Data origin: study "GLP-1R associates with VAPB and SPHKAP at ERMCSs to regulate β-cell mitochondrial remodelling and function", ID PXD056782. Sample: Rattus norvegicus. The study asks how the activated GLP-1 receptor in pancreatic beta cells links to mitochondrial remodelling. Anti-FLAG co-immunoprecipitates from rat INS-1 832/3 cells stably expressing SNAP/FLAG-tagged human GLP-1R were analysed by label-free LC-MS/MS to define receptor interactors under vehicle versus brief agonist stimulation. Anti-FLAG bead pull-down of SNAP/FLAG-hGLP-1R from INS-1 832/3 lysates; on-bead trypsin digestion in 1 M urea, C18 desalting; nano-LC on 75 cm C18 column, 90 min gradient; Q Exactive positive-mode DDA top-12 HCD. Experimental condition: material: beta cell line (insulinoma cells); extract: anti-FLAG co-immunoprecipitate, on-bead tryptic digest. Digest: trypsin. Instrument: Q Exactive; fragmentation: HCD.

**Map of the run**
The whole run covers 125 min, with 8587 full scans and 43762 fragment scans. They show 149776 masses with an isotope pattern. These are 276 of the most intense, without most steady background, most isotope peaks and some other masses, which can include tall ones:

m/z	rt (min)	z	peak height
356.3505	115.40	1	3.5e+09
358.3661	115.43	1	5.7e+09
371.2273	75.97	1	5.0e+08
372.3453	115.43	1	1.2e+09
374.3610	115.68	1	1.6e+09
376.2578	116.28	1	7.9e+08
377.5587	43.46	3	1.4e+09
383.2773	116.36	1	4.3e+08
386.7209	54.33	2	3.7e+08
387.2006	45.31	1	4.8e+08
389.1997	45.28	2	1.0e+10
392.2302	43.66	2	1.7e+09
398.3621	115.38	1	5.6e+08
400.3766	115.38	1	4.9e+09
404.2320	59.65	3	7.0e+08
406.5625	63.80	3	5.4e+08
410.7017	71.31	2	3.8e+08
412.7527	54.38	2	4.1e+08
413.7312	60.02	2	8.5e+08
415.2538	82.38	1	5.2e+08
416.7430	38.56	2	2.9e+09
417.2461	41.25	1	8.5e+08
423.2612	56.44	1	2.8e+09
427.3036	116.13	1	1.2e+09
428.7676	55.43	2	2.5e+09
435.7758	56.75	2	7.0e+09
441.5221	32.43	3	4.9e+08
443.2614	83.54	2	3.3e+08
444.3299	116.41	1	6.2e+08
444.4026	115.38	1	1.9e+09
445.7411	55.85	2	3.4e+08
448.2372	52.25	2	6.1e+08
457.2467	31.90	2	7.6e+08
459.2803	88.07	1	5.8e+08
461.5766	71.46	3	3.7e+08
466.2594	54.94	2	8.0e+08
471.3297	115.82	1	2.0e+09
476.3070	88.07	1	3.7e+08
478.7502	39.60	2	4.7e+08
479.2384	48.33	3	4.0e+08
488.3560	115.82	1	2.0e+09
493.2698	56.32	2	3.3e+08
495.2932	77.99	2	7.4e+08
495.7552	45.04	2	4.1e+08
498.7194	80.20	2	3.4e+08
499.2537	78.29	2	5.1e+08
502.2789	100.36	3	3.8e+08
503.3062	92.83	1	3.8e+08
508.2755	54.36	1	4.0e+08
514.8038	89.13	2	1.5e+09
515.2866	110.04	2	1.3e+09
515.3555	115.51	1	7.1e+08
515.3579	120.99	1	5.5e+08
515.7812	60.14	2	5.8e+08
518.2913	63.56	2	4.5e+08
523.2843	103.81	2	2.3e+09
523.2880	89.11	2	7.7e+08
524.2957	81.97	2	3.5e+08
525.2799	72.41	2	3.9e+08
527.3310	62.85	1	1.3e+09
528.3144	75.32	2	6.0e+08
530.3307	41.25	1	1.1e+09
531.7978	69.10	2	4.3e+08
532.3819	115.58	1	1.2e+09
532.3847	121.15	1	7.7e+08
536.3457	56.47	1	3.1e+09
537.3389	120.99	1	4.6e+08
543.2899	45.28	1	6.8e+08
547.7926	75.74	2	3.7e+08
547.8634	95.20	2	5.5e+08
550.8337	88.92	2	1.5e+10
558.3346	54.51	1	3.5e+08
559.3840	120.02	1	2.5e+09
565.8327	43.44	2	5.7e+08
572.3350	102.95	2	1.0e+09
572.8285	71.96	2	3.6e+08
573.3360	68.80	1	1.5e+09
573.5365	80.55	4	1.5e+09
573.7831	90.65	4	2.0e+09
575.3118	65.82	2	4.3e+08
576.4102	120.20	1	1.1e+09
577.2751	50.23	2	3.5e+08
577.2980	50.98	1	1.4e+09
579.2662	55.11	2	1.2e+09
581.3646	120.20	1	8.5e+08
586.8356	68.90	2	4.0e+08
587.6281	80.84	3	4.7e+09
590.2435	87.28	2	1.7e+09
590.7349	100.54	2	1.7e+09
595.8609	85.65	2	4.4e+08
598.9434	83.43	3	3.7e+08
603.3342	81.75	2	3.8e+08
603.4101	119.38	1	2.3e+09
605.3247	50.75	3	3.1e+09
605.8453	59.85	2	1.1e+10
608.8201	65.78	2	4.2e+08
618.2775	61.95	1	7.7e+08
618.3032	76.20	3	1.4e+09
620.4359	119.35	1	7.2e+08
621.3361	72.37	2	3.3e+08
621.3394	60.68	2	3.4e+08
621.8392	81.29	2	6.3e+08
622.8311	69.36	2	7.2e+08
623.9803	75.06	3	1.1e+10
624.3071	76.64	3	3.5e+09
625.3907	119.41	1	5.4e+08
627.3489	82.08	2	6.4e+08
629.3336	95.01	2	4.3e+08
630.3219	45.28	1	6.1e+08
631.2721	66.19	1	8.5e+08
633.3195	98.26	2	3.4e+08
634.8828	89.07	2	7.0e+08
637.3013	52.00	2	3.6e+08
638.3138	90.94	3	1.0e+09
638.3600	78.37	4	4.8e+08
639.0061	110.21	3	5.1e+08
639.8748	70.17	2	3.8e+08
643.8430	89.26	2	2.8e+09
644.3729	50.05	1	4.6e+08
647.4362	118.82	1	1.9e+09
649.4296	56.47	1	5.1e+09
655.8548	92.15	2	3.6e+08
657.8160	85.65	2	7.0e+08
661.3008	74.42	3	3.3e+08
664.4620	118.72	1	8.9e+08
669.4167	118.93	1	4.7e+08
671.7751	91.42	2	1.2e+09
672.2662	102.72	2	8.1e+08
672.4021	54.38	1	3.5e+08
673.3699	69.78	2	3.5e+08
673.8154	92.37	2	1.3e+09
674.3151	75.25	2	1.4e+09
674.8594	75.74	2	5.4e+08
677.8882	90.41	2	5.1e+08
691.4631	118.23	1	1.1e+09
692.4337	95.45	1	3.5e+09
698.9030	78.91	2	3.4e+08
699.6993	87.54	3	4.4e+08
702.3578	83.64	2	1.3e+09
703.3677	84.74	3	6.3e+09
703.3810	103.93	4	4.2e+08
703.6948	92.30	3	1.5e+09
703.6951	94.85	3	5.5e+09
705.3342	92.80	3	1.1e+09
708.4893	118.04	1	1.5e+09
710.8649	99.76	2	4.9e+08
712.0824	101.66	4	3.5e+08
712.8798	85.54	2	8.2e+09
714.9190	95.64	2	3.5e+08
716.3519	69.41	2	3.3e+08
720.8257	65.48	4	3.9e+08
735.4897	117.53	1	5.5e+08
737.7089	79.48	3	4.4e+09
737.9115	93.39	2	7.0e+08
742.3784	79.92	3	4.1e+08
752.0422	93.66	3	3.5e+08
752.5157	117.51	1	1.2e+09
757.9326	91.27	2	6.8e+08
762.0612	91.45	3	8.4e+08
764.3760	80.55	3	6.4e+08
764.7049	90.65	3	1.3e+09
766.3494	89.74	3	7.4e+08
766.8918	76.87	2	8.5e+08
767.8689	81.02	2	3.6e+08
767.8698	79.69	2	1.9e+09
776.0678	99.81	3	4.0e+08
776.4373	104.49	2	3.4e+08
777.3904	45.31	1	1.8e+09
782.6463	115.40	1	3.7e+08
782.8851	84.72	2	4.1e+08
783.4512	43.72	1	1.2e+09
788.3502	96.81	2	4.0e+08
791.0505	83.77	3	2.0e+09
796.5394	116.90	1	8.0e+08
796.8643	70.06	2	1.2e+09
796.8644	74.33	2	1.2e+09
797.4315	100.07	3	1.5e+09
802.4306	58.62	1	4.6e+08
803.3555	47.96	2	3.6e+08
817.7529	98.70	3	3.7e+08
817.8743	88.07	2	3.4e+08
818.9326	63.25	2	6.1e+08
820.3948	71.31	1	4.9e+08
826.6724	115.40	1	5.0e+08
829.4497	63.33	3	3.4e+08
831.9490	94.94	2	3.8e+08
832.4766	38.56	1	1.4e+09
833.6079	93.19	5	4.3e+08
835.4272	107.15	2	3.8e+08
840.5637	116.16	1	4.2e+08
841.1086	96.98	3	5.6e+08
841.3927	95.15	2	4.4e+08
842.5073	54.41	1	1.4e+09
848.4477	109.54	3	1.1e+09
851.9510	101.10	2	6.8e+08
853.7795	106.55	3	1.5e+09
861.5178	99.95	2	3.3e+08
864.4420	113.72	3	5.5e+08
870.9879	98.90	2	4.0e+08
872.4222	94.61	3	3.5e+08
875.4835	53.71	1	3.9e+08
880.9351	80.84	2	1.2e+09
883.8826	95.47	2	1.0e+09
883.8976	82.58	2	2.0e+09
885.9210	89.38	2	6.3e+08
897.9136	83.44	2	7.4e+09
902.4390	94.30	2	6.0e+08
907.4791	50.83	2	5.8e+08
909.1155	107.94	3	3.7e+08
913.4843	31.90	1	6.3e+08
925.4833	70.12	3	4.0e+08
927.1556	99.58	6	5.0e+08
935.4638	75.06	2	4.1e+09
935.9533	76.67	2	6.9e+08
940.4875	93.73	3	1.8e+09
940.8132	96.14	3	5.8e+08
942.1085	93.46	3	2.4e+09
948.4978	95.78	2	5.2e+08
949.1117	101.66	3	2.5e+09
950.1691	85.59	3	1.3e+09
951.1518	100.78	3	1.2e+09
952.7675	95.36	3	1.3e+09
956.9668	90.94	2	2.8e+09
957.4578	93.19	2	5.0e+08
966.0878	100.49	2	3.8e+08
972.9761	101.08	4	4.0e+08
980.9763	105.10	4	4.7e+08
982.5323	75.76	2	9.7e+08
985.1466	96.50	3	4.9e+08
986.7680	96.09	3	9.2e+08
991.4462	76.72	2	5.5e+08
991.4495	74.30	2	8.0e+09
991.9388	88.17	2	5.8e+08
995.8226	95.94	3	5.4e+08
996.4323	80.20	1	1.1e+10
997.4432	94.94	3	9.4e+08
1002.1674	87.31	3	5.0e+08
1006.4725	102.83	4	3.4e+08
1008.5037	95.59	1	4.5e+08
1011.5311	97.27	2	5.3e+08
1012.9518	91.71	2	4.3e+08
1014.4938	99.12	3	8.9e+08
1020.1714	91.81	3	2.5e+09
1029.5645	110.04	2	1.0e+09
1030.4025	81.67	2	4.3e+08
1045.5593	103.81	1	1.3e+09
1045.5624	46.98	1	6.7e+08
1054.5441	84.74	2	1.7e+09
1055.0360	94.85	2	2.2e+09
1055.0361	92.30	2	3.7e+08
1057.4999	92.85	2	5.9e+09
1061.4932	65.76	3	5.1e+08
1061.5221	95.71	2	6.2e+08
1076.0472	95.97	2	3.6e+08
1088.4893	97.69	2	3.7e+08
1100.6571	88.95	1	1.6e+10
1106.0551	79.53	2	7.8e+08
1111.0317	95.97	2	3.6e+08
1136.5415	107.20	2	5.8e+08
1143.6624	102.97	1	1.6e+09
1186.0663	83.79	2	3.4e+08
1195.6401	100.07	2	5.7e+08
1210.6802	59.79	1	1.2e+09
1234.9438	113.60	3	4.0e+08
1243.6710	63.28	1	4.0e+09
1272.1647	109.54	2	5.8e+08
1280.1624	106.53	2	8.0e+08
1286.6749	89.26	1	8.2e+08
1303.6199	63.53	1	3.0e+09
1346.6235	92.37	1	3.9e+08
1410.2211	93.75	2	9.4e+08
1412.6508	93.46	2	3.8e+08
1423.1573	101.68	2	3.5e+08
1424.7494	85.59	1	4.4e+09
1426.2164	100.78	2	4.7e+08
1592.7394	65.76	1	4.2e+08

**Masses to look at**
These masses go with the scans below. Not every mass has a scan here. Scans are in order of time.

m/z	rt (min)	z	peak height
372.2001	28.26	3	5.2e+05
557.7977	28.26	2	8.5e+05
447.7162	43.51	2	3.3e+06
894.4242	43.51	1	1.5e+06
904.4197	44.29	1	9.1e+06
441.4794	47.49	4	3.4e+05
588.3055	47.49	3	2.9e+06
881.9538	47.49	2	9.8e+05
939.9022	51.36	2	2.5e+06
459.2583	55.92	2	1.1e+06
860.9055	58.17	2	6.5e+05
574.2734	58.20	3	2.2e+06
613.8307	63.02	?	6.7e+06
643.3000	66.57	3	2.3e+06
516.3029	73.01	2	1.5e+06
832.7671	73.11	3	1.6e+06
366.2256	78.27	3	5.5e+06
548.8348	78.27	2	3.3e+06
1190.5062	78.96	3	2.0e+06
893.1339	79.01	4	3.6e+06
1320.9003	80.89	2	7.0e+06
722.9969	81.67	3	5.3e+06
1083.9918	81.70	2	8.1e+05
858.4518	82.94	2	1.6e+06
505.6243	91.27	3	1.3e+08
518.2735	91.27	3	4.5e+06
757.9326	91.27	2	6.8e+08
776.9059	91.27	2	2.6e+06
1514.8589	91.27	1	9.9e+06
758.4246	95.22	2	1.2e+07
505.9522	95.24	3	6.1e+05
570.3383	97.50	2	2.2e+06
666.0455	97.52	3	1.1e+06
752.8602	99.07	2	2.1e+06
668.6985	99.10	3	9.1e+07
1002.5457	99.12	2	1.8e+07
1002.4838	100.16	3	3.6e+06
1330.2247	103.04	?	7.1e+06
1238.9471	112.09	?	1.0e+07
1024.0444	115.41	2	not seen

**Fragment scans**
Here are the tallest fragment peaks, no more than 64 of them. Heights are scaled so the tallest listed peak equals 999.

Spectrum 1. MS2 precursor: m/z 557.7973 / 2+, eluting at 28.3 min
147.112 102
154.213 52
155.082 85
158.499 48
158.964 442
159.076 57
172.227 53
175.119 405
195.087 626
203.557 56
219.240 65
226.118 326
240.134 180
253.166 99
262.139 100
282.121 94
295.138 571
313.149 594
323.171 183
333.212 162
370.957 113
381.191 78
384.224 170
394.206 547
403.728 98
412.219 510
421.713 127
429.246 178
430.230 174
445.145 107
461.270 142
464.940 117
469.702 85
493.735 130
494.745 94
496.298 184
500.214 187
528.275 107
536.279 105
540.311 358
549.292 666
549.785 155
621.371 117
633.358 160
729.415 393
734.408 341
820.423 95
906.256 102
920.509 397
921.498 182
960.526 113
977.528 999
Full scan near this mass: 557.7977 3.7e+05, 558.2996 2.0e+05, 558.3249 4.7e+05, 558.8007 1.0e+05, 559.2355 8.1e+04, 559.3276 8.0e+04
Top hit: HGSVTHHALR, probability 99%
Fragment matches: 977.53 -> y9, 549.29 -> p-NH3(2+), 195.09 -> b2, 175.12 -> y1, 920.51 -> y8, 734.41 -> y6, 496.30 -> y4, 633.36 -> y5, 282.12 -> b3, 381.19 -> b4

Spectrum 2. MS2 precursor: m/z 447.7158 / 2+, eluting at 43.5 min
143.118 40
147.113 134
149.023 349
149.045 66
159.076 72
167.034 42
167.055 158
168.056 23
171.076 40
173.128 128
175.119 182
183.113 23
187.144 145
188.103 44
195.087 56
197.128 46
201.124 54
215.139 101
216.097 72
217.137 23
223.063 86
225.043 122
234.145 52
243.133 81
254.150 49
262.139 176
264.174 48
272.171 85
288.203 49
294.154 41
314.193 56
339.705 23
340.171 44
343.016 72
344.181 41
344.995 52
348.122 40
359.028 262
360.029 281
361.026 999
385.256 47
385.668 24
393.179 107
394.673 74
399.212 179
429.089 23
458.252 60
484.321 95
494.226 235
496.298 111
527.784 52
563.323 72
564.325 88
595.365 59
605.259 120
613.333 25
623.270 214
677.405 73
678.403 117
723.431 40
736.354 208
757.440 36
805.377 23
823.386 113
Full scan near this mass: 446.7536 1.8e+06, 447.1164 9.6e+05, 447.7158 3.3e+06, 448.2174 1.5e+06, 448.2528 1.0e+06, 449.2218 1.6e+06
Top hit: ASLETMDK, probability 99%
Fragment matches: 494.23 -> y4, 623.27 -> y5, 736.35 -> y6, 262.14 -> y2, 147.11 -> y1, 605.26 -> y5-H2O, 823.39 -> y7, 393.18 -> y3, 159.08 -> b2, 254.15 -> b3-H2O, 344.18 -> LET internal, 348.12 -> TMD internal, 805.38 -> y7-H2O

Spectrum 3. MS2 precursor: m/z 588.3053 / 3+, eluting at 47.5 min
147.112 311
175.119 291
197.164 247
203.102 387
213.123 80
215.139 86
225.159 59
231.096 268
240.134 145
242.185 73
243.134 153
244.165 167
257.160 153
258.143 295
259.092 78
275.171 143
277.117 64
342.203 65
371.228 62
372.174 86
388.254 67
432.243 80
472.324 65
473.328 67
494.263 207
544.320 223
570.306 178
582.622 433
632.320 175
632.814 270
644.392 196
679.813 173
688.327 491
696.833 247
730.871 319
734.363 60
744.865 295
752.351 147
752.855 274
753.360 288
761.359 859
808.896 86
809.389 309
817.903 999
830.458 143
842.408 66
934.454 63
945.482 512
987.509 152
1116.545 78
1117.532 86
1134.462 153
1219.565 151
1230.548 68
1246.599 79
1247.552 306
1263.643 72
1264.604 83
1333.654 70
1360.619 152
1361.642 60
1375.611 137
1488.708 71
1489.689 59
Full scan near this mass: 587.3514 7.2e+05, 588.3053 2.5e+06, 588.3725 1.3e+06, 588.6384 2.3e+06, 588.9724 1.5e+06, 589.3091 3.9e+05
Top hit: KLEEFEGEREQLQK, probability 99%
Fragment matches: 817.90 -> y13(2+), 761.36 -> y12(2+), 688.33 -> b11(2+), 582.62 -> p-NH3(3+), 147.11 -> y1, 809.39 -> y13-NH3(2+), 744.87 -> b12(2+), 258.14 -> y2-NH3, 753.36 -> y12-NH3(2+) M+1, 752.86 -> y12-NH3(2+), 231.10 -> EE-CO internal, 696.83 -> y11(2+), 494.26 -> y8(2+), 632.32 -> y10(2+), 679.81 -> b11-NH3(2+), 243.13 -> LE internal, 257.16 -> y2-H2O, 987.51 -> y8, 752.35 -> y12-H2O(2+), 275.17 -> y2, 808.90 -> b13(2+), 215.14 -> LE-CO internal, 372.17 -> LEE internal, 1246.60 -> y10-NH3, 259.09 -> EE internal, 1116.55 -> y9, 242.19 -> b2, 1263.64 -> y10, 1488.71 -> b12, 1230.55 -> b10-NH3, 388.25 -> y3, 277.12 -> EF internal, 371.23 -> b3, 225.16 -> b2-NH3

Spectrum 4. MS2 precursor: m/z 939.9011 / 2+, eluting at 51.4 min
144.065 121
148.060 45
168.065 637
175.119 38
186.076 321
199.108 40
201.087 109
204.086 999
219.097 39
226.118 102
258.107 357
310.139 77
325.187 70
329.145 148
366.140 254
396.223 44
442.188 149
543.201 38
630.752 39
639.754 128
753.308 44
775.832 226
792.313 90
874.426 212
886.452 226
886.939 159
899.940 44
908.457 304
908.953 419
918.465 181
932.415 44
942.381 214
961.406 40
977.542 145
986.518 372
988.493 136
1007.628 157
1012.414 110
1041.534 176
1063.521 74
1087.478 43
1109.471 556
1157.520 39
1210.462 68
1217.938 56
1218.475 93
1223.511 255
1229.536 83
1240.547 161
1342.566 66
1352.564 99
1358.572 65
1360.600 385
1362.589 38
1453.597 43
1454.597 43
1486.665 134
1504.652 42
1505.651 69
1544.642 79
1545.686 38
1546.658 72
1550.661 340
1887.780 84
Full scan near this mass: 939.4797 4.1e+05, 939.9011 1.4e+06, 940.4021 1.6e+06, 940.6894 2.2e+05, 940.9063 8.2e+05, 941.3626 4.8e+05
Top hit: AGEAPTENPAPATEQSSAE + a sodium ion in place of a proton (+21.982 Da) (site open), probability 90%
Fragment matches: 258.11 -> b3, 1550.66 -> y15, 942.38 -> b10-H2O, 329.15 -> b4, 201.09 -> y2-H2O, 1352.56 -> y13, 792.31 -> b8, 1229.54 -> b13, 1358.57 -> b14, 148.06 -> y1, 1454.60 -> y14 M+1, 1087.48 -> y11, 1453.60 -> y14, 219.10 -> y2

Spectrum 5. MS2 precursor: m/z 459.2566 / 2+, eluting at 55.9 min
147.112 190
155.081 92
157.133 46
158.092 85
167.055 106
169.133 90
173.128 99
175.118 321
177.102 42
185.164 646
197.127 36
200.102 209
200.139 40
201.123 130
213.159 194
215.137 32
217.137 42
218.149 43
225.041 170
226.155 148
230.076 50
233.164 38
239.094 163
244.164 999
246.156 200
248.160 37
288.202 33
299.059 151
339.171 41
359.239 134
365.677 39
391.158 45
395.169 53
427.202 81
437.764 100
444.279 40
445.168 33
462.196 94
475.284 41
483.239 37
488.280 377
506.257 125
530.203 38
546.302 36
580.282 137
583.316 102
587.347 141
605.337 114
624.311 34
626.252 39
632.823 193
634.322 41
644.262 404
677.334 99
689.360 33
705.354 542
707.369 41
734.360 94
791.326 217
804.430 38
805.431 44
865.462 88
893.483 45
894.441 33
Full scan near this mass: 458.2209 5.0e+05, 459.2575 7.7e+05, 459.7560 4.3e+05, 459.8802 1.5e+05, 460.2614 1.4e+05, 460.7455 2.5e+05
Top hit: LVAQFDPK, probability 99%
Fragment matches: 244.16 -> y2, 185.16 -> a2, 705.35 -> y6, 213.16 -> b2, 147.11 -> y1, 226.16 -> y2-H2O, 506.26 -> y4, 462.20 -> AQFD internal, 391.16 -> QFD internal, 634.32 -> y5, 804.43 -> y7

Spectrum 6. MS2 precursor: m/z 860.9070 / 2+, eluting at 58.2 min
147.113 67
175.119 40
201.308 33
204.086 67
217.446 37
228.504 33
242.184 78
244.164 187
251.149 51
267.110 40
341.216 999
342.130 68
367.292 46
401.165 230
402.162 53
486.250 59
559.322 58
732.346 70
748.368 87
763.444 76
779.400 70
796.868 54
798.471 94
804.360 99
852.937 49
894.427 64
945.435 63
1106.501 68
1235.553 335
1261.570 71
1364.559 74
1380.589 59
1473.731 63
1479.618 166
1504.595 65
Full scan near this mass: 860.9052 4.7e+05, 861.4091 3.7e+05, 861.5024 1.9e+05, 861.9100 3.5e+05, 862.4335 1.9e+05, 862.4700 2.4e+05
Top hit: IKDEPEDDGYFAPPK, probability 99%
Fragment matches: 341.22 -> y3, 1235.55 -> y11, 244.16 -> y2, 1479.62 -> y13, 804.36 -> y14(2+), 242.18 -> b2, 779.40 -> y7, 342.13 -> DEP internal, 147.11 -> y1, 894.43 -> y8, 486.25 -> b4, 1380.59 -> b12, 559.32 -> y5

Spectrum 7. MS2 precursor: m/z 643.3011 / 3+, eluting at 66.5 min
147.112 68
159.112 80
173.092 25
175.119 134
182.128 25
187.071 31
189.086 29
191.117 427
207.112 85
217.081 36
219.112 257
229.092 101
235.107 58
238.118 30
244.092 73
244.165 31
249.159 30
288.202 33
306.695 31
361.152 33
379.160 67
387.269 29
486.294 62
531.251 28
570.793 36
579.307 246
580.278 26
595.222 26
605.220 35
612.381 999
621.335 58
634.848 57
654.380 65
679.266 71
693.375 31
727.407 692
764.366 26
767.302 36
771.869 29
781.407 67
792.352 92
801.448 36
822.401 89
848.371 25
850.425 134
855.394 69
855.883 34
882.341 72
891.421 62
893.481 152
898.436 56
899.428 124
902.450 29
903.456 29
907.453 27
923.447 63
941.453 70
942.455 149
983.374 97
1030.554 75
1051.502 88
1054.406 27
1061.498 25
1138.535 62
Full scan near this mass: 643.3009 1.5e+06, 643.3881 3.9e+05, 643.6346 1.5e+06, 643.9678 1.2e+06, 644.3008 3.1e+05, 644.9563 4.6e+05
Top hit: FATDGEGYKPC[Dioxidation]DPQVIR, probability 40%
Fragment matches: 612.38 -> y5, 727.41 -> y6, 191.12 -> a2, 219.11 -> b2, 175.12 -> y1, 244.09 -> GEG internal, 941.45 -> y8-H2O, 855.39 -> y15(2+), 217.08 -> TD internal, 361.15 -> KPC[Dioxidation] internal, 288.20 -> y2, 306.70 -> y5(2+), 187.07 -> GE internal, 189.09 -> TD-CO internal, 387.27 -> y3, 173.09 -> AT internal

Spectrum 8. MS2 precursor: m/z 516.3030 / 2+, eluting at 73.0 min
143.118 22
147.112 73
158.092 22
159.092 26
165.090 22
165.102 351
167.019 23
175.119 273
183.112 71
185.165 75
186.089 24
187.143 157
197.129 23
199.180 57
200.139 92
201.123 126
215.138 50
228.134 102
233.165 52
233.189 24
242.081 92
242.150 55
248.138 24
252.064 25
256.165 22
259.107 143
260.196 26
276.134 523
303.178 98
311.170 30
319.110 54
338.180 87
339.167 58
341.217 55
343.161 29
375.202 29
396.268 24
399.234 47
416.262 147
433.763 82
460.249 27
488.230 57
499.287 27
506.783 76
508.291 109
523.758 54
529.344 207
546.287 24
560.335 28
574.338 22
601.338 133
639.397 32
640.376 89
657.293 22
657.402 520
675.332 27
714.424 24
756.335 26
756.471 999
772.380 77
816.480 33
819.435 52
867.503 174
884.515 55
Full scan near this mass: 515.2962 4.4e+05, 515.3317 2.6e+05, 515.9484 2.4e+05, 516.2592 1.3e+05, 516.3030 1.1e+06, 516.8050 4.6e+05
Top hit: FQVQLLQR, probability 99%
Fragment matches: 756.47 -> y6, 276.13 -> b2, 657.40 -> y5, 175.12 -> y1, 529.34 -> y4, 867.50 -> y7-NH3, 416.26 -> y3, 259.11 -> b2-NH3, 228.13 -> QV internal, 303.18 -> y2, 200.14 -> QV-CO internal, 640.38 -> y5-NH3, 341.22 -> VQL internal, 242.15 -> QL internal, 399.23 -> y3-NH3, 375.20 -> b3, 248.14 -> a2, 158.09 -> y1-NH3

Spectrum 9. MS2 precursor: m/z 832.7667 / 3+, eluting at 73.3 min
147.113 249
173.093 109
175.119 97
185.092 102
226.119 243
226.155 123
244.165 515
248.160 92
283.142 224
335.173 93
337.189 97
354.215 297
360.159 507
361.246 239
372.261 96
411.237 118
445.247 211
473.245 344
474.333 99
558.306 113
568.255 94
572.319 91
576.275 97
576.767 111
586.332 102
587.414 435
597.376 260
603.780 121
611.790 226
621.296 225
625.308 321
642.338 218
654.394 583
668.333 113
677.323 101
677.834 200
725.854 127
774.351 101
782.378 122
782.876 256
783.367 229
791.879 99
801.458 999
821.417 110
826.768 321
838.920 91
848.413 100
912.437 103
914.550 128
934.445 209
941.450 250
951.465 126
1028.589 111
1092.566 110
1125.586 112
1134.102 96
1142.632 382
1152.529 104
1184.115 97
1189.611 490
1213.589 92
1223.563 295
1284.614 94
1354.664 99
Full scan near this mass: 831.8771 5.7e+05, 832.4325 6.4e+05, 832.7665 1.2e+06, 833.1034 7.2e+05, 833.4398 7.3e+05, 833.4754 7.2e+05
Top hit: QTQQRPPDMSALNNLFGPQKPK picked at isotope +1, probability 99%
Fragment matches: 801.46 -> y7, 654.39 -> y6, 244.17 -> y2, 1142.63 -> y10, 625.31 -> b5-NH3, 354.22 -> PQK internal, 1223.56 -> b11-NH3, 597.38 -> y5, 782.88 -> b14-H2O(2+) M+1, 941.45 -> b17-NH3(2+), 147.11 -> y1, 226.12 -> PQ internal, 611.79 -> b11-H2O(2+), 283.14 -> GPQ internal, 642.34 -> b5, 934.45 -> b8-NH3, 914.55 -> y8, 951.47 -> b8, 226.16 -> y2-H2O, 782.38 -> b14-H2O(2+), 411.24 -> GPQK internal, 668.33 -> b12-H2O(2+), 576.77 -> b10-NH3(2+), 1028.59 -> y9, 821.42 -> y15-H2O(2+), 912.44 -> b16-H2O(2+), 576.28 -> b10-H2O(2+), 1184.12 -> y21(2+), 372.26 -> y3, 838.92 -> b15-H2O(2+)

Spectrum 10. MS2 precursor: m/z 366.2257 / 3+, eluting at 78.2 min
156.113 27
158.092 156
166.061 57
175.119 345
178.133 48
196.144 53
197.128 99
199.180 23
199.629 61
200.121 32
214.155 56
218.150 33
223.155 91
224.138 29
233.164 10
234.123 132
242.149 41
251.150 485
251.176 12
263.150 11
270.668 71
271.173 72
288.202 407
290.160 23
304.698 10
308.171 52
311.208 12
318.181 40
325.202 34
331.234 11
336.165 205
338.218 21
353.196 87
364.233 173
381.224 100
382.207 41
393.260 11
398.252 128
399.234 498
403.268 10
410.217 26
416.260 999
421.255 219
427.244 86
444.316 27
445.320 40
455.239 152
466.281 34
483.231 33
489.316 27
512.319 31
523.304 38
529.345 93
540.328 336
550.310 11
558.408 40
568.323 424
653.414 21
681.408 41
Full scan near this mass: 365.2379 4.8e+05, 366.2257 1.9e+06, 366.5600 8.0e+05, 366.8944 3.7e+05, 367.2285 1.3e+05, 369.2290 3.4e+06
Top hit: LHLGFIQIR, probability 99%
Fragment matches: 416.26 -> y3, 399.23 -> y3-NH3, 251.15 -> b2, 568.32 -> b5, 288.20 -> y2, 175.12 -> y1, 540.33 -> a5, 421.26 -> b4, 364.23 -> b3, 158.09 -> y1-NH3, 455.24 -> HLGF internal, 398.25 -> y3-H2O, 529.35 -> y4, 223.16 -> a2, 271.17 -> y2-NH3, 214.16 -> IQ-CO internal, 308.17 -> HLG internal, 681.41 -> b6, 242.15 -> IQ internal, 318.18 -> LGF internal, 200.12 -> y3-NH3(2+), 512.32 -> y4-NH3, 653.41 -> a6, 550.31 -> b5-H2O, 393.26 -> a4

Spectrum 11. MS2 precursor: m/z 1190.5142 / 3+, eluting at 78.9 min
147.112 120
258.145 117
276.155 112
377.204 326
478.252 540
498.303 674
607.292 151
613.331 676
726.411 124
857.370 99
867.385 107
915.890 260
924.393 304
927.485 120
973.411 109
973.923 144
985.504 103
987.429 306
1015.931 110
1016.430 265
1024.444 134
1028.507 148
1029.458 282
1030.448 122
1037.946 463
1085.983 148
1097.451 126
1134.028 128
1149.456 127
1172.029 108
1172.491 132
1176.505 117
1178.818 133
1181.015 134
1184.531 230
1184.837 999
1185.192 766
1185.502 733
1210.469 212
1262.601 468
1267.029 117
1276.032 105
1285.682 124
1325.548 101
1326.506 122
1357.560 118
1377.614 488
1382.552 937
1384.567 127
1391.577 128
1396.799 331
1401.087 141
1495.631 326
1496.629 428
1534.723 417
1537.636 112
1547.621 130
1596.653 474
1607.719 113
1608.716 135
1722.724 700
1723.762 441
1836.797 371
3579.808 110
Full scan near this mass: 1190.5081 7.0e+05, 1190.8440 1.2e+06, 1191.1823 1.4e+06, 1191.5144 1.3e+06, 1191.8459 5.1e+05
Top hit: RLLDDISNGYDDTEDGGHTLGDCSYSYETTEK, probability 99%
Fragment matches: 1184.84 -> p-NH3(3+), 1382.55 -> y12, 1722.72 -> b15, 613.33 -> b5, 498.30 -> b4, 478.25 -> y4, 1377.61 -> b12, 1596.65 -> y14, 1262.60 -> b11, 1037.95 -> b19(2+), 1496.63 -> y13 M+1, 1836.80 -> b17, 377.20 -> y3, 1495.63 -> y13, 987.43 -> b18(2+), 924.39 -> y17(2+), 915.89 -> y17-NH3(2+), 607.29 -> y5, 1085.98 -> b20-NH3(2+), 1608.72 -> b14 M+1, 1391.58 -> b26-H2O(2+), 726.41 -> b6, 927.49 -> b8, 147.11 -> y1, 258.15 -> y2-H2O, 1267.03 -> b24-NH3(2+), 1607.72 -> b14, 276.16 -> y2, 1537.64 -> b28-H2O(2+), 867.39 -> y15(2+)

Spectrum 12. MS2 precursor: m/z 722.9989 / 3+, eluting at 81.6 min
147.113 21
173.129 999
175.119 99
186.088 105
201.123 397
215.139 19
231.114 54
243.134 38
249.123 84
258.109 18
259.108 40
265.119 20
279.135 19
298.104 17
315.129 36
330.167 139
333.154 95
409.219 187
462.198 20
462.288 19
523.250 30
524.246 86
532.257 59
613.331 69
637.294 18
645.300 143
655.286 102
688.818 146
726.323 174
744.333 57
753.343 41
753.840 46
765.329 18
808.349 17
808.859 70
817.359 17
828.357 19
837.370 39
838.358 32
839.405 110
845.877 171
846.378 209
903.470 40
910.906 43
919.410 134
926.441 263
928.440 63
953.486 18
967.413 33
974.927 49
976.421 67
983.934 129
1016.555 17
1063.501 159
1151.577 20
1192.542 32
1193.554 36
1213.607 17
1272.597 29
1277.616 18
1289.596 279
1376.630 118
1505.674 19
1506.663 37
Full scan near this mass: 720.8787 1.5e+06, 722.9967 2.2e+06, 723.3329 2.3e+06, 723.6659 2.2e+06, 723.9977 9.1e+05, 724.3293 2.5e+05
Top hit: SIEFGQESPEHSLAMDFSR, probability 99%
Fragment matches: 173.13 -> a2, 201.12 -> b2, 1289.60 -> y11, 926.44 -> y8, 846.38 -> y15(2+) M+1, 409.22 -> y3, 726.32 -> y6, 845.88 -> y15(2+), 1063.50 -> y9, 688.82 -> y12(2+), 645.30 -> y11(2+), 330.17 -> b3, 919.41 -> y16(2+), 983.93 -> y17(2+), 1376.63 -> y12, 839.41 -> y7, 186.09 -> GQ internal, 655.29 -> y5, 175.12 -> y1, 333.15 -> FGQ internal, 524.25 -> y4, 808.86 -> y14-NH3(2+), 532.26 -> y9(2+), 744.33 -> y13-H2O(2+), 974.93 -> y17-H2O(2+), 753.84 -> y13(2+) M+1, 910.91 -> y16-NH3(2+), 753.34 -> y13(2+), 837.37 -> y15-NH3(2+), 243.13 -> IE internal, 1193.55 -> y10 M+1, 315.13 -> GQE internal, 1192.54 -> y10, 523.25 -> y9-H2O(2+), 462.20 -> EFGQ internal, 215.14 -> IE-CO internal, 1505.67 -> y13, 258.11 -> QE internal, 817.36 -> y14(2+)

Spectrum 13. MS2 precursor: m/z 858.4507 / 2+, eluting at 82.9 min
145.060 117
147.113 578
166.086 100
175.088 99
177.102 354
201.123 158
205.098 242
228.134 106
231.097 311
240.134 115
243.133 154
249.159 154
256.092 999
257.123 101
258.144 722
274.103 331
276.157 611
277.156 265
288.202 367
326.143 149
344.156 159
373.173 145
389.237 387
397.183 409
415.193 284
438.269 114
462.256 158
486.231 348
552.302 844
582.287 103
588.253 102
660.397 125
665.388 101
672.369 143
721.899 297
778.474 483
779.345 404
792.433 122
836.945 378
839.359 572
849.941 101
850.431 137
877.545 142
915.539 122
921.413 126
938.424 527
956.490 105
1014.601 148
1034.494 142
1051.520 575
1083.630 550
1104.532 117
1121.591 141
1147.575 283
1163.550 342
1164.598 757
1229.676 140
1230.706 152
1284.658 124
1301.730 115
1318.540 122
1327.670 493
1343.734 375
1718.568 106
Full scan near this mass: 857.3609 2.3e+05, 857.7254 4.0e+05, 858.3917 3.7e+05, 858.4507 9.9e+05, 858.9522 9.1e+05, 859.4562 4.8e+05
Top hit: [Carbamyl]-TEVNTNHVLIYIEK, probability 90%
Fragment matches: 256.09 -> b2-H2O, 552.30 -> y4, 1164.60 -> b10, 258.14 -> y2-H2O, 276.16 -> y2, 147.11 -> y1, 1051.52 -> b9, 839.36 -> b7, 938.42 -> b8, 1327.67 -> b11, 778.47 -> y6, 389.24 -> y3, 1343.73 -> y11, 274.10 -> b2, 721.90 -> y12(2+), 1147.58 -> b10-NH3, 277.16 -> IY internal, 249.16 -> IY-CO internal, 243.13 -> IE internal, 1014.60 -> y8, 373.17 -> b3, 672.37 -> y11(2+), 877.55 -> y7, 1034.49 -> b9-NH3, 1229.68 -> y10, 921.41 -> b8-NH3, 145.06 -> b1, 588.25 -> b5, 849.94 -> p-NH3(2+), 665.39 -> y5

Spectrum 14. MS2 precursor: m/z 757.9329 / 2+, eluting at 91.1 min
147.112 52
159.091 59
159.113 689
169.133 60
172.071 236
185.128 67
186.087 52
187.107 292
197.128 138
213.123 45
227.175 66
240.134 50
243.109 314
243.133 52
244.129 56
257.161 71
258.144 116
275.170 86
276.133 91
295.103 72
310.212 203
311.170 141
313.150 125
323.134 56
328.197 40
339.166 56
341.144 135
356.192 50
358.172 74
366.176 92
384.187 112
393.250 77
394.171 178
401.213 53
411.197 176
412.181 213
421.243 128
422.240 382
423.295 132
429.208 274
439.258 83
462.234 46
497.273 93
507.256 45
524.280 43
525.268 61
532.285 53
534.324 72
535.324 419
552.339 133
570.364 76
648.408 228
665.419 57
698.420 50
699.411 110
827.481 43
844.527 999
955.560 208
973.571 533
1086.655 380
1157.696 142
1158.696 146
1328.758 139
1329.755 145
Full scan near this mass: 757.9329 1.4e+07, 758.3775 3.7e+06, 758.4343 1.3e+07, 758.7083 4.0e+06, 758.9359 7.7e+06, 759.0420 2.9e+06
Top hit: SVGNAIEPVILFQK, probability 99%
Fragment matches: 844.53 -> y7, 159.11 -> a2, 973.57 -> y8, 535.32 -> y4, 422.24 -> y3, 1086.66 -> y9, 243.11 -> GNA internal, 187.11 -> b2, 429.21 -> b5, 172.07 -> GN internal, 648.41 -> y5, 412.18 -> b5-NH3, 955.56 -> y8-H2O, 310.21 -> PVI internal, 411.20 -> b5-H2O, 1158.70 -> y10 M+1, 1329.76 -> y12 M+1, 1157.70 -> y10, 1328.76 -> y12, 197.13 -> PV internal, 341.14 -> b4-NH3, 423.30 -> PVIL internal, 258.14 -> y2-NH3, 276.13 -> FQ internal, 275.17 -> y2, 439.26 -> IEPV internal, 570.36 -> PVILF internal, 358.17 -> b4, 257.16 -> y2-H2O, 185.13 -> AI internal, 227.18 -> IL internal, 525.27 -> b6-NH3, 169.13 -> PV-CO internal, 244.13 -> b3, 401.21 -> a5, 147.11 -> y1, 186.09 -> NA internal, 243.13 -> IE internal, 356.19 -> GNAI internal, 698.42 -> PVILFQ internal, 524.28 -> b6-H2O

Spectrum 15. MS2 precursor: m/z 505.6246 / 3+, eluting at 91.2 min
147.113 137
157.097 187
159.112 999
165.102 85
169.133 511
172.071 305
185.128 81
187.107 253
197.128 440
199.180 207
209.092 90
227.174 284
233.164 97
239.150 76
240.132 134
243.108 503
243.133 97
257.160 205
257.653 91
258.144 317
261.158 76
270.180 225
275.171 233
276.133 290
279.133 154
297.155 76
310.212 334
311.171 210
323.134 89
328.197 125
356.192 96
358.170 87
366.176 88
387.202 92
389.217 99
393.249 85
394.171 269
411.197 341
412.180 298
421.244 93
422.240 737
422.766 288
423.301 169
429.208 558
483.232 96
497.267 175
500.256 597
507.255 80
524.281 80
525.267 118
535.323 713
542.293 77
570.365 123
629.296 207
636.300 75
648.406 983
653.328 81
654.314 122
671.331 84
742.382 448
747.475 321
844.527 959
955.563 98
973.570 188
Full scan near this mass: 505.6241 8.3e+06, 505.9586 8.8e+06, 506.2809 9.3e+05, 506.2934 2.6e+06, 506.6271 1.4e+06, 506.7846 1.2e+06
Same neutral mass as scan 14, at another charge and at about the same time. Recurring here: that scan's b5, y1, y2, y3, y4, y5, y7 and y8.
Top hit: SVGNAIEPVILFQK, probability 99%
Fragment matches: 159.11 -> a2, 648.41 -> y5, 844.53 -> y7, 422.24 -> y3, 535.32 -> y4, 429.21 -> b5, 169.13 -> PV-CO internal, 243.11 -> GNA internal, 197.13 -> PV internal, 411.20 -> b5-H2O, 310.21 -> PVI internal, 747.48 -> y6, 258.14 -> y2-NH3, 172.07 -> GN internal, 412.18 -> b5-NH3, 276.13 -> FQ internal, 422.77 -> y7(2+), 227.17 -> IL internal, 187.11 -> b2, 275.17 -> y2, 199.18 -> IL-CO internal, 257.16 -> y2-H2O, 973.57 -> y8, 157.10 -> VG internal, 147.11 -> y1, 570.37 -> PVILF internal, 654.31 -> b7-NH3, 525.27 -> b6-NH3, 389.22 -> LFQ internal, 955.56 -> y8-H2O, 243.13 -> IE internal, 233.16 -> LF-CO internal, 356.19 -> GNAI internal, 358.17 -> b4, 671.33 -> b7, 653.33 -> b7-H2O, 185.13 -> AI internal, 524.28 -> b6-H2O, 542.29 -> b6, 261.16 -> LF internal

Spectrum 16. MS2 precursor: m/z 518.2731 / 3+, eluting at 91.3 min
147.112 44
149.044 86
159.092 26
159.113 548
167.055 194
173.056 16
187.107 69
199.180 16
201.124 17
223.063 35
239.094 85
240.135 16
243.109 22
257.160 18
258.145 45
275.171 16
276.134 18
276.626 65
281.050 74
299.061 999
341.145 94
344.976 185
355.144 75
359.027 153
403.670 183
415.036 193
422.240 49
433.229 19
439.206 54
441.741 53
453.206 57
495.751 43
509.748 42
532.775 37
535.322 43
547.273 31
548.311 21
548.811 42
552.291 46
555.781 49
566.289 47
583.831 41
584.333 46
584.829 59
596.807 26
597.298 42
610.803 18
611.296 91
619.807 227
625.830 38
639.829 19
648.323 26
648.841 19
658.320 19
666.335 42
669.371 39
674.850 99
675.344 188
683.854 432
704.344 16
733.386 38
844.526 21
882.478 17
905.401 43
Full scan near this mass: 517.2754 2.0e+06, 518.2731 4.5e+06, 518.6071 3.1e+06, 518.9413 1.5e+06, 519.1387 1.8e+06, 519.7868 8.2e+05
Against scan 15, this peptide measures about 37.95 Da heavier. The peaks in common include that scan's b2, y1, y2, y3, y4 and y7.
Top hit: SVGNAIEPVILFQK, carrying a calcium ion in place of two protons (+37.947 Da) at an undetermined site, probability 90%
Fragment matches: 159.11 -> a2, 683.85 -> y12(2+), 675.34 -> y12-NH3(2+), 674.85 -> y12-H2O(2+), 341.15 -> b4-NH3, 187.11 -> b2, 422.24 -> y3, 258.15 -> y2-NH3, 147.11 -> y1, 905.40 -> b9, 535.32 -> y4, 733.39 -> y13(2+), 243.11 -> GNA internal, 844.53 -> y7, 257.16 -> y2-H2O, 275.17 -> y2

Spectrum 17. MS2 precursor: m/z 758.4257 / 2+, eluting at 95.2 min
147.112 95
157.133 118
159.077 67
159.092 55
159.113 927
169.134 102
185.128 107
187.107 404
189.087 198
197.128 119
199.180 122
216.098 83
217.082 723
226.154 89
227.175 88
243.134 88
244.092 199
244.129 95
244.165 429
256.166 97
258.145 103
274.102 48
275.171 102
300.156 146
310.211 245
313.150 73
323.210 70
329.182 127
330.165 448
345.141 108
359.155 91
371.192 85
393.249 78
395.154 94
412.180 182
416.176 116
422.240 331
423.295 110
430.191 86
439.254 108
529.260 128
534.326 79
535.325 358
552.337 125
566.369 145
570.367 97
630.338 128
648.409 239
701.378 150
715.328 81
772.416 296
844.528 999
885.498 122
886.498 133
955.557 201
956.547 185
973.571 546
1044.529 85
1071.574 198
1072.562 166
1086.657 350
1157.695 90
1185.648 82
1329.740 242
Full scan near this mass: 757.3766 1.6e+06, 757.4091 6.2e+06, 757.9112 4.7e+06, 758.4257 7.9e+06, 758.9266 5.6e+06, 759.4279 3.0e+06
Compared with scan 15, the neutral mass is about 0.98 Da heavier. Recurring here: scan 15's b2, y1, y2, y3, y4, y5, y7 and y8. Shifted by that mass: that scan's b4 to 359.16, b5 to 430.19.
Top hit: SVGN[Deamidated]AIEPVILFQK, probability 99%
Fragment matches: 844.53 -> y7, 159.11 -> a2, 973.57 -> y8, 187.11 -> b2, 535.33 -> y4, 1086.66 -> y9, 422.24 -> y3, 310.21 -> PVI internal, 1329.74 -> y12, 648.41 -> y5, 955.56 -> y8-H2O, 244.09 -> GN[Deamidated]A internal, 956.55 -> y8-NH3, 412.18 -> b5-H2O, 300.16 -> N[Deamidated]AI internal, 199.18 -> IL-CO internal, 197.13 -> PV internal, 157.13 -> AI-CO internal, 423.30 -> PVIL internal, 439.25 -> IEPV internal, 185.13 -> AI internal, 258.15 -> y2-NH3, 169.13 -> PV-CO internal, 275.17 -> y2, 570.37 -> PVILF internal, 244.13 -> b3, 147.11 -> y1, 359.16 -> b4, 1157.70 -> y10, 243.13 -> IE internal, 227.18 -> IL internal, 430.19 -> b5

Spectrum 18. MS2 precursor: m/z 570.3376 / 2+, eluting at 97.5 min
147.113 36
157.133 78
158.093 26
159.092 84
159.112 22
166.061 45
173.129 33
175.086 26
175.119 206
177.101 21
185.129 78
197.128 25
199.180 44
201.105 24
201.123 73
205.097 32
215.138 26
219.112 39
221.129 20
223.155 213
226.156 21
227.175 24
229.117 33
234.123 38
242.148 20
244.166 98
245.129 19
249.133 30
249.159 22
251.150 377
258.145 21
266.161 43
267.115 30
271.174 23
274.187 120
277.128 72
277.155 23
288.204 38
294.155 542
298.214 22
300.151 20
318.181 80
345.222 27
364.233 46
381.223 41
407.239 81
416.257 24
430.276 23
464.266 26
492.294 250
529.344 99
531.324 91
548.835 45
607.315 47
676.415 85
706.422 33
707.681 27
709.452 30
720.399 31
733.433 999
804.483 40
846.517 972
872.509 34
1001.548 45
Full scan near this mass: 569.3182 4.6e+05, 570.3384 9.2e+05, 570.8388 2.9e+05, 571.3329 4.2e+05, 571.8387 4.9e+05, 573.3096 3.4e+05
Compared with scan 10, the neutral mass is about 43.01 Da heavier. Shared peaks include that scan's y1, y2, y3 and y4. Shifted by that mass: scan 10's b2 to 294.16, b3 to 407.24, b4 to 464.27.
Top hit: [Carbamyl]-LHLGFIQIR, probability 85%
Fragment matches: 733.43 -> y6, 846.52 -> y7, 294.16 -> b2, 251.15 -> HL internal, 492.29 -> y8(2+), 223.16 -> HL-CO internal, 175.12 -> y1, 529.34 -> y4, 676.42 -> y5, 407.24 -> b3, 318.18 -> LGF internal, 266.16 -> a2, 288.20 -> y2, 205.10 -> GF internal, 464.27 -> b4, 158.09 -> y1-NH3, 416.26 -> y3, 271.17 -> y2-NH3, 177.10 -> GF-CO internal, 242.15 -> IQ internal

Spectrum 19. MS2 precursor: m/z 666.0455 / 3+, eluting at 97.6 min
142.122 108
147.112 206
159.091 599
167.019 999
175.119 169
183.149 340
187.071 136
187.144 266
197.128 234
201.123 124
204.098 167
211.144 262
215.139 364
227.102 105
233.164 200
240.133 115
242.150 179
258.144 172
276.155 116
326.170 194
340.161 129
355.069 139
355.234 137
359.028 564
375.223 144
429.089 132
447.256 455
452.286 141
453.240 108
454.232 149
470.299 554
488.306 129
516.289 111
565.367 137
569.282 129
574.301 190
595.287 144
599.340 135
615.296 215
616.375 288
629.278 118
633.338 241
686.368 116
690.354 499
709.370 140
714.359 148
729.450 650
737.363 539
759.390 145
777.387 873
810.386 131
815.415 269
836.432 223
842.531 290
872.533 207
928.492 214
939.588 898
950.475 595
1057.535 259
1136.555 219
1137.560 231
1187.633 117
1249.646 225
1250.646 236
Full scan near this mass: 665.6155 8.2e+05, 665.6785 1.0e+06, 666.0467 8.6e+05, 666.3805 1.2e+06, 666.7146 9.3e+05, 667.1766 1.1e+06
Top hit: LTEVKDELEPLIQLVEK, probability 99%
Fragment matches: 939.59 -> y8, 729.45 -> y6, 470.30 -> y8(2+), 215.14 -> b2, 842.53 -> y7, 616.38 -> y5, 815.42 -> b7, 187.14 -> a2, 1057.54 -> b9, 1250.65 -> b11-NH3, 197.13 -> b2-H2O, 1137.56 -> b10-NH3, 1249.65 -> b11-H2O, 928.49 -> b8, 147.11 -> y1, 326.17 -> b3-H2O, 258.14 -> y2-H2O, 375.22 -> y3, 452.29 -> PLIQ internal, 565.37 -> PLIQL internal, 355.23 -> LIQ internal, 599.34 -> y5-NH3, 488.31 -> y4, 569.28 -> b10-NH3(2+), 686.37 -> b6, 276.16 -> y2

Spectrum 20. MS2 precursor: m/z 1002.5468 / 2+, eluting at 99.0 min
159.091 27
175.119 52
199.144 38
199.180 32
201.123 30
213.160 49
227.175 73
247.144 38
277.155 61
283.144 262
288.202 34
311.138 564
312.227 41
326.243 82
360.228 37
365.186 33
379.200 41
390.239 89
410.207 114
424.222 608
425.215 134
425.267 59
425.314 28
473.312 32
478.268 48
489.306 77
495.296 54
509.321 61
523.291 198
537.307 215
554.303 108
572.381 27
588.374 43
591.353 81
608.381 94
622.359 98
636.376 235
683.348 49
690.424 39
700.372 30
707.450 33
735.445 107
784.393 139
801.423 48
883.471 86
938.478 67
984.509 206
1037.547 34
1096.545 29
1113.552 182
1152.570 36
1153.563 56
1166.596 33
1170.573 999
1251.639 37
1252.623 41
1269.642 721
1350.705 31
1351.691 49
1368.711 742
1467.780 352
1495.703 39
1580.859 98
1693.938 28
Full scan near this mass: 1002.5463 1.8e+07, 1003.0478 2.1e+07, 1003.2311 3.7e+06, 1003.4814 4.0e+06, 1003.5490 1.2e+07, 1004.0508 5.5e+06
Top hit: FYLLVVVGETVTEEHLR, probability 99%
Fragment matches: 1170.57 -> y10, 1368.71 -> y12, 1269.64 -> y11, 424.22 -> b3, 311.14 -> b2, 1467.78 -> y13, 283.14 -> a2, 636.38 -> b5, 537.31 -> b4, 984.51 -> y8, 1113.55 -> y9, 784.39 -> y6, 554.30 -> y4, 735.45 -> b6, 1580.86 -> y14, 608.38 -> a5, 390.24 -> YLL internal, 326.24 -> LLV internal, 489.31 -> YLLV internal, 227.18 -> LL internal, 277.16 -> YL internal, 175.12 -> y1, 213.16 -> LV internal, 683.35 -> y5, 1351.69 -> y12-NH3, 1252.62 -> y11-NH3, 312.23 -> LVV internal, 199.14 -> VV internal, 1251.64 -> y11-H2O, 1152.57 -> y10-H2O, 288.20 -> y2, 707.45 -> a6, 199.18 -> LL-CO internal, 1350.71 -> y12-H2O, 201.12 -> TV internal, 1693.94 -> y15, 425.31 -> LLVV internal

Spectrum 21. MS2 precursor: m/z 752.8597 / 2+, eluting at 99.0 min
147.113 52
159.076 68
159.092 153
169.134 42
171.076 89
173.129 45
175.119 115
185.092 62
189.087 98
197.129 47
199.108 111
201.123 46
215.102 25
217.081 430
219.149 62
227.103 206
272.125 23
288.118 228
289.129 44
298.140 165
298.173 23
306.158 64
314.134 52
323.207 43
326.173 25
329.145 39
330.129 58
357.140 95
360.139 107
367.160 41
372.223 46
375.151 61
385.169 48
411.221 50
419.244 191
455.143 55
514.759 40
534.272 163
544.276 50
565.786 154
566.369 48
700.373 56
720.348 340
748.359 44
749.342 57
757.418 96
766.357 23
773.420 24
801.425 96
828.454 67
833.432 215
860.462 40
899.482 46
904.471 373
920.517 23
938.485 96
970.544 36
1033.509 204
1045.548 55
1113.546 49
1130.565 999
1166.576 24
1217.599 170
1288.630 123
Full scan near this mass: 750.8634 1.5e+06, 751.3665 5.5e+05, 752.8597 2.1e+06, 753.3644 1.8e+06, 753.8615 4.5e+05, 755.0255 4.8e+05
Top hit: TDASPEALWDIMR, probability 99%
Fragment matches: 1130.57 -> y9, 217.08 -> b2, 904.47 -> y7, 720.35 -> y5, 288.12 -> b3, 833.43 -> y6, 227.10 -> PE internal, 1033.51 -> y8, 419.24 -> y3, 1217.60 -> y10, 298.14 -> PEA internal, 534.27 -> y4, 565.79 -> y9(2+), 159.09 -> imm. W, 1288.63 -> y11, 175.12 -> y1, 199.11 -> PE-CO internal, 189.09 -> a2, 357.14 -> b4-H2O, 159.08 -> AS internal, 306.16 -> y2, 185.09 -> SP internal, 375.15 -> b4, 314.13 -> SPE internal, 411.22 -> PEAL internal, 1113.55 -> y9-NH3, 385.17 -> ASPE internal, 289.13 -> y2-NH3

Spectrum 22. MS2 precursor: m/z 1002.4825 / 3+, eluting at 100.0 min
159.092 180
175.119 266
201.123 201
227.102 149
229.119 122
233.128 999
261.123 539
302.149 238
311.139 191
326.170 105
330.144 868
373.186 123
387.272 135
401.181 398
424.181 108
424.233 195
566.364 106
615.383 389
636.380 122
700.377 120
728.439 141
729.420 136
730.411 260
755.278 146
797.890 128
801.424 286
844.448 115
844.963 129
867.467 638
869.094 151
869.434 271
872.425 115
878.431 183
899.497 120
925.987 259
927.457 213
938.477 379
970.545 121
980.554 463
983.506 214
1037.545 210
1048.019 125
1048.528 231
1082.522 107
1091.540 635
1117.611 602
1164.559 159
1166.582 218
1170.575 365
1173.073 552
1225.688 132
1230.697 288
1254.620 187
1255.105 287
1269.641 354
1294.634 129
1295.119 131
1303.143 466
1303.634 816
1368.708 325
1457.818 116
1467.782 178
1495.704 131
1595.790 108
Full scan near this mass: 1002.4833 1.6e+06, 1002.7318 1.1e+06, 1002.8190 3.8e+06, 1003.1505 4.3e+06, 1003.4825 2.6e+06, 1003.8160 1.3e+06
Top hit: [Gln->pyro-Glu]-QAFAPYYSEDYTENLLHLHDVEVIR, probability 99%
Fragment matches: 233.13 -> PY-CO internal, 330.14 -> b3, 1303.63 -> y21(2+) M+1, 867.47 -> y7, 1091.54 -> y18(2+), 1117.61 -> y9, 1173.07 -> y19(2+), 261.12 -> PY internal, 1303.14 -> y21(2+), 980.55 -> y8, 401.18 -> b4, 615.38 -> y5, 1230.70 -> y10, 175.12 -> y1, 730.41 -> y6, 925.99 -> y15(2+), 302.15 -> a3, 1048.53 -> y17(2+) M+1, 983.51 -> y16(2+), 201.12 -> VE-CO internal, 1254.62 -> y20(2+), 1164.56 -> y19-NH3(2+), 729.42 -> y12(2+), 387.27 -> y3, 1048.02 -> y17(2+), 373.19 -> a4, 229.12 -> VE internal, 1457.82 -> y12

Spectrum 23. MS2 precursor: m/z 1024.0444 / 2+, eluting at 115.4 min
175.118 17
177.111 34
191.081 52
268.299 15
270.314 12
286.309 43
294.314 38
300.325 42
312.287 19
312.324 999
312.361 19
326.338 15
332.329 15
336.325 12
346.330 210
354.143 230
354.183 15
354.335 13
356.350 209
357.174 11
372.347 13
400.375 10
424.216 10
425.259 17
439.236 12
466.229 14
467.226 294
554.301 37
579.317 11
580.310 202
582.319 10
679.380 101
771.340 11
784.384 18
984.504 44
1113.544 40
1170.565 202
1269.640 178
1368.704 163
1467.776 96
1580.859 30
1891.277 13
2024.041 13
Against scan 20, the neutral mass is about 43.00 Da heavier. The peaks in common include that scan's y6, y8, y9, y10, y11, y12, y13 and y14. Moved by the same mass: that scan's b2 to 354.14, b3 to 467.23, b4 to 580.31, b5 to 679.38.
Top hit: [Carbamyl]-FYLLVVVGETVTEEHLR, probability 90%
Fragment matches: 467.23 -> b3, 354.14 -> b2, 1170.57 -> y10, 580.31 -> b4, 1269.64 -> y11, 1368.70 -> y12, 679.38 -> b5, 1467.78 -> y13, 191.08 -> b1, 984.50 -> y8, 1113.54 -> y9, 554.30 -> y4, 1580.86 -> y14, 784.38 -> y6, 425.26 -> y3, 175.12 -> y1, 439.24 -> a3

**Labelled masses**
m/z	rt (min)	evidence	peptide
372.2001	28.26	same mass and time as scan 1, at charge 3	HGSVTHHALR
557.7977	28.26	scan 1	HGSVTHHALR
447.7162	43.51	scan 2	ASLETMDK
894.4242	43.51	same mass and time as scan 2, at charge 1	ASLETMDK
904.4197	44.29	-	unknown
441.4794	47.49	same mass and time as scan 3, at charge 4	KLEEFEGEREQLQK
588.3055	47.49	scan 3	KLEEFEGEREQLQK
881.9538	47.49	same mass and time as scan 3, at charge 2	KLEEFEGEREQLQK
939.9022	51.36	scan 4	AGEAPTENPAPATEQSSAE, carrying a sodium ion in place of a proton (+21.982 Da) at an undetermined site
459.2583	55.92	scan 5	LVAQFDPK
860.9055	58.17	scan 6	IKDEPEDDGYFAPPK
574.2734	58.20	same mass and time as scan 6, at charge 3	IKDEPEDDGYFAPPK
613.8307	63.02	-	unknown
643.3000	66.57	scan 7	FATDGEGYKPC[Dioxidation]DPQVIR (only a guess)
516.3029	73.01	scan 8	FQVQLLQR
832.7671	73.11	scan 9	QTQQRPPDMSALNNLFGPQKPK picked at isotope +1
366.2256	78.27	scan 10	LHLGFIQIR
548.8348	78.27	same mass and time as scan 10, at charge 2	LHLGFIQIR
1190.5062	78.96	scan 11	RLLDDISNGYDDTEDGGHTLGDCSYSYETTEK
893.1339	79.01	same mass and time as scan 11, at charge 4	RLLDDISNGYDDTEDGGHTLGDCSYSYETTEK
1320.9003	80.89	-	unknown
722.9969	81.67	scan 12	SIEFGQESPEHSLAMDFSR
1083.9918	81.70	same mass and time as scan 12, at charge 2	SIEFGQESPEHSLAMDFSR
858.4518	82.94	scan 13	[Carbamyl]-TEVNTNHVLIYIEK
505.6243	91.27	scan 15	SVGNAIEPVILFQK
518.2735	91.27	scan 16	SVGNAIEPVILFQK, carrying a calcium ion in place of two protons (+37.947 Da) at an undetermined site
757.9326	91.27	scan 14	SVGNAIEPVILFQK
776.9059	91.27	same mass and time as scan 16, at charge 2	SVGNAIEPVILFQK + a calcium ion in place of two protons (+37.947 Da) (site open)
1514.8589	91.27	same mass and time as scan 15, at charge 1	SVGNAIEPVILFQK
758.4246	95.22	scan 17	SVGN[Deamidated]AIEPVILFQK
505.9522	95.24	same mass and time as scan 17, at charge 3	SVGN[Deamidated]AIEPVILFQK
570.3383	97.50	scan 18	[Carbamyl]-LHLGFIQIR
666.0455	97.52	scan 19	LTEVKDELEPLIQLVEK
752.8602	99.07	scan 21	TDASPEALWDIMR
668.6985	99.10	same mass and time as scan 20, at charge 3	FYLLVVVGETVTEEHLR
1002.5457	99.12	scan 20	FYLLVVVGETVTEEHLR
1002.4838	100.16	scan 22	[Gln->pyro-Glu]-QAFAPYYSEDYTENLLHLHDVEVIR
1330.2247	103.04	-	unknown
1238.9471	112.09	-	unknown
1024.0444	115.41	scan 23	[Carbamyl]-FYLLVVVGETVTEEHLR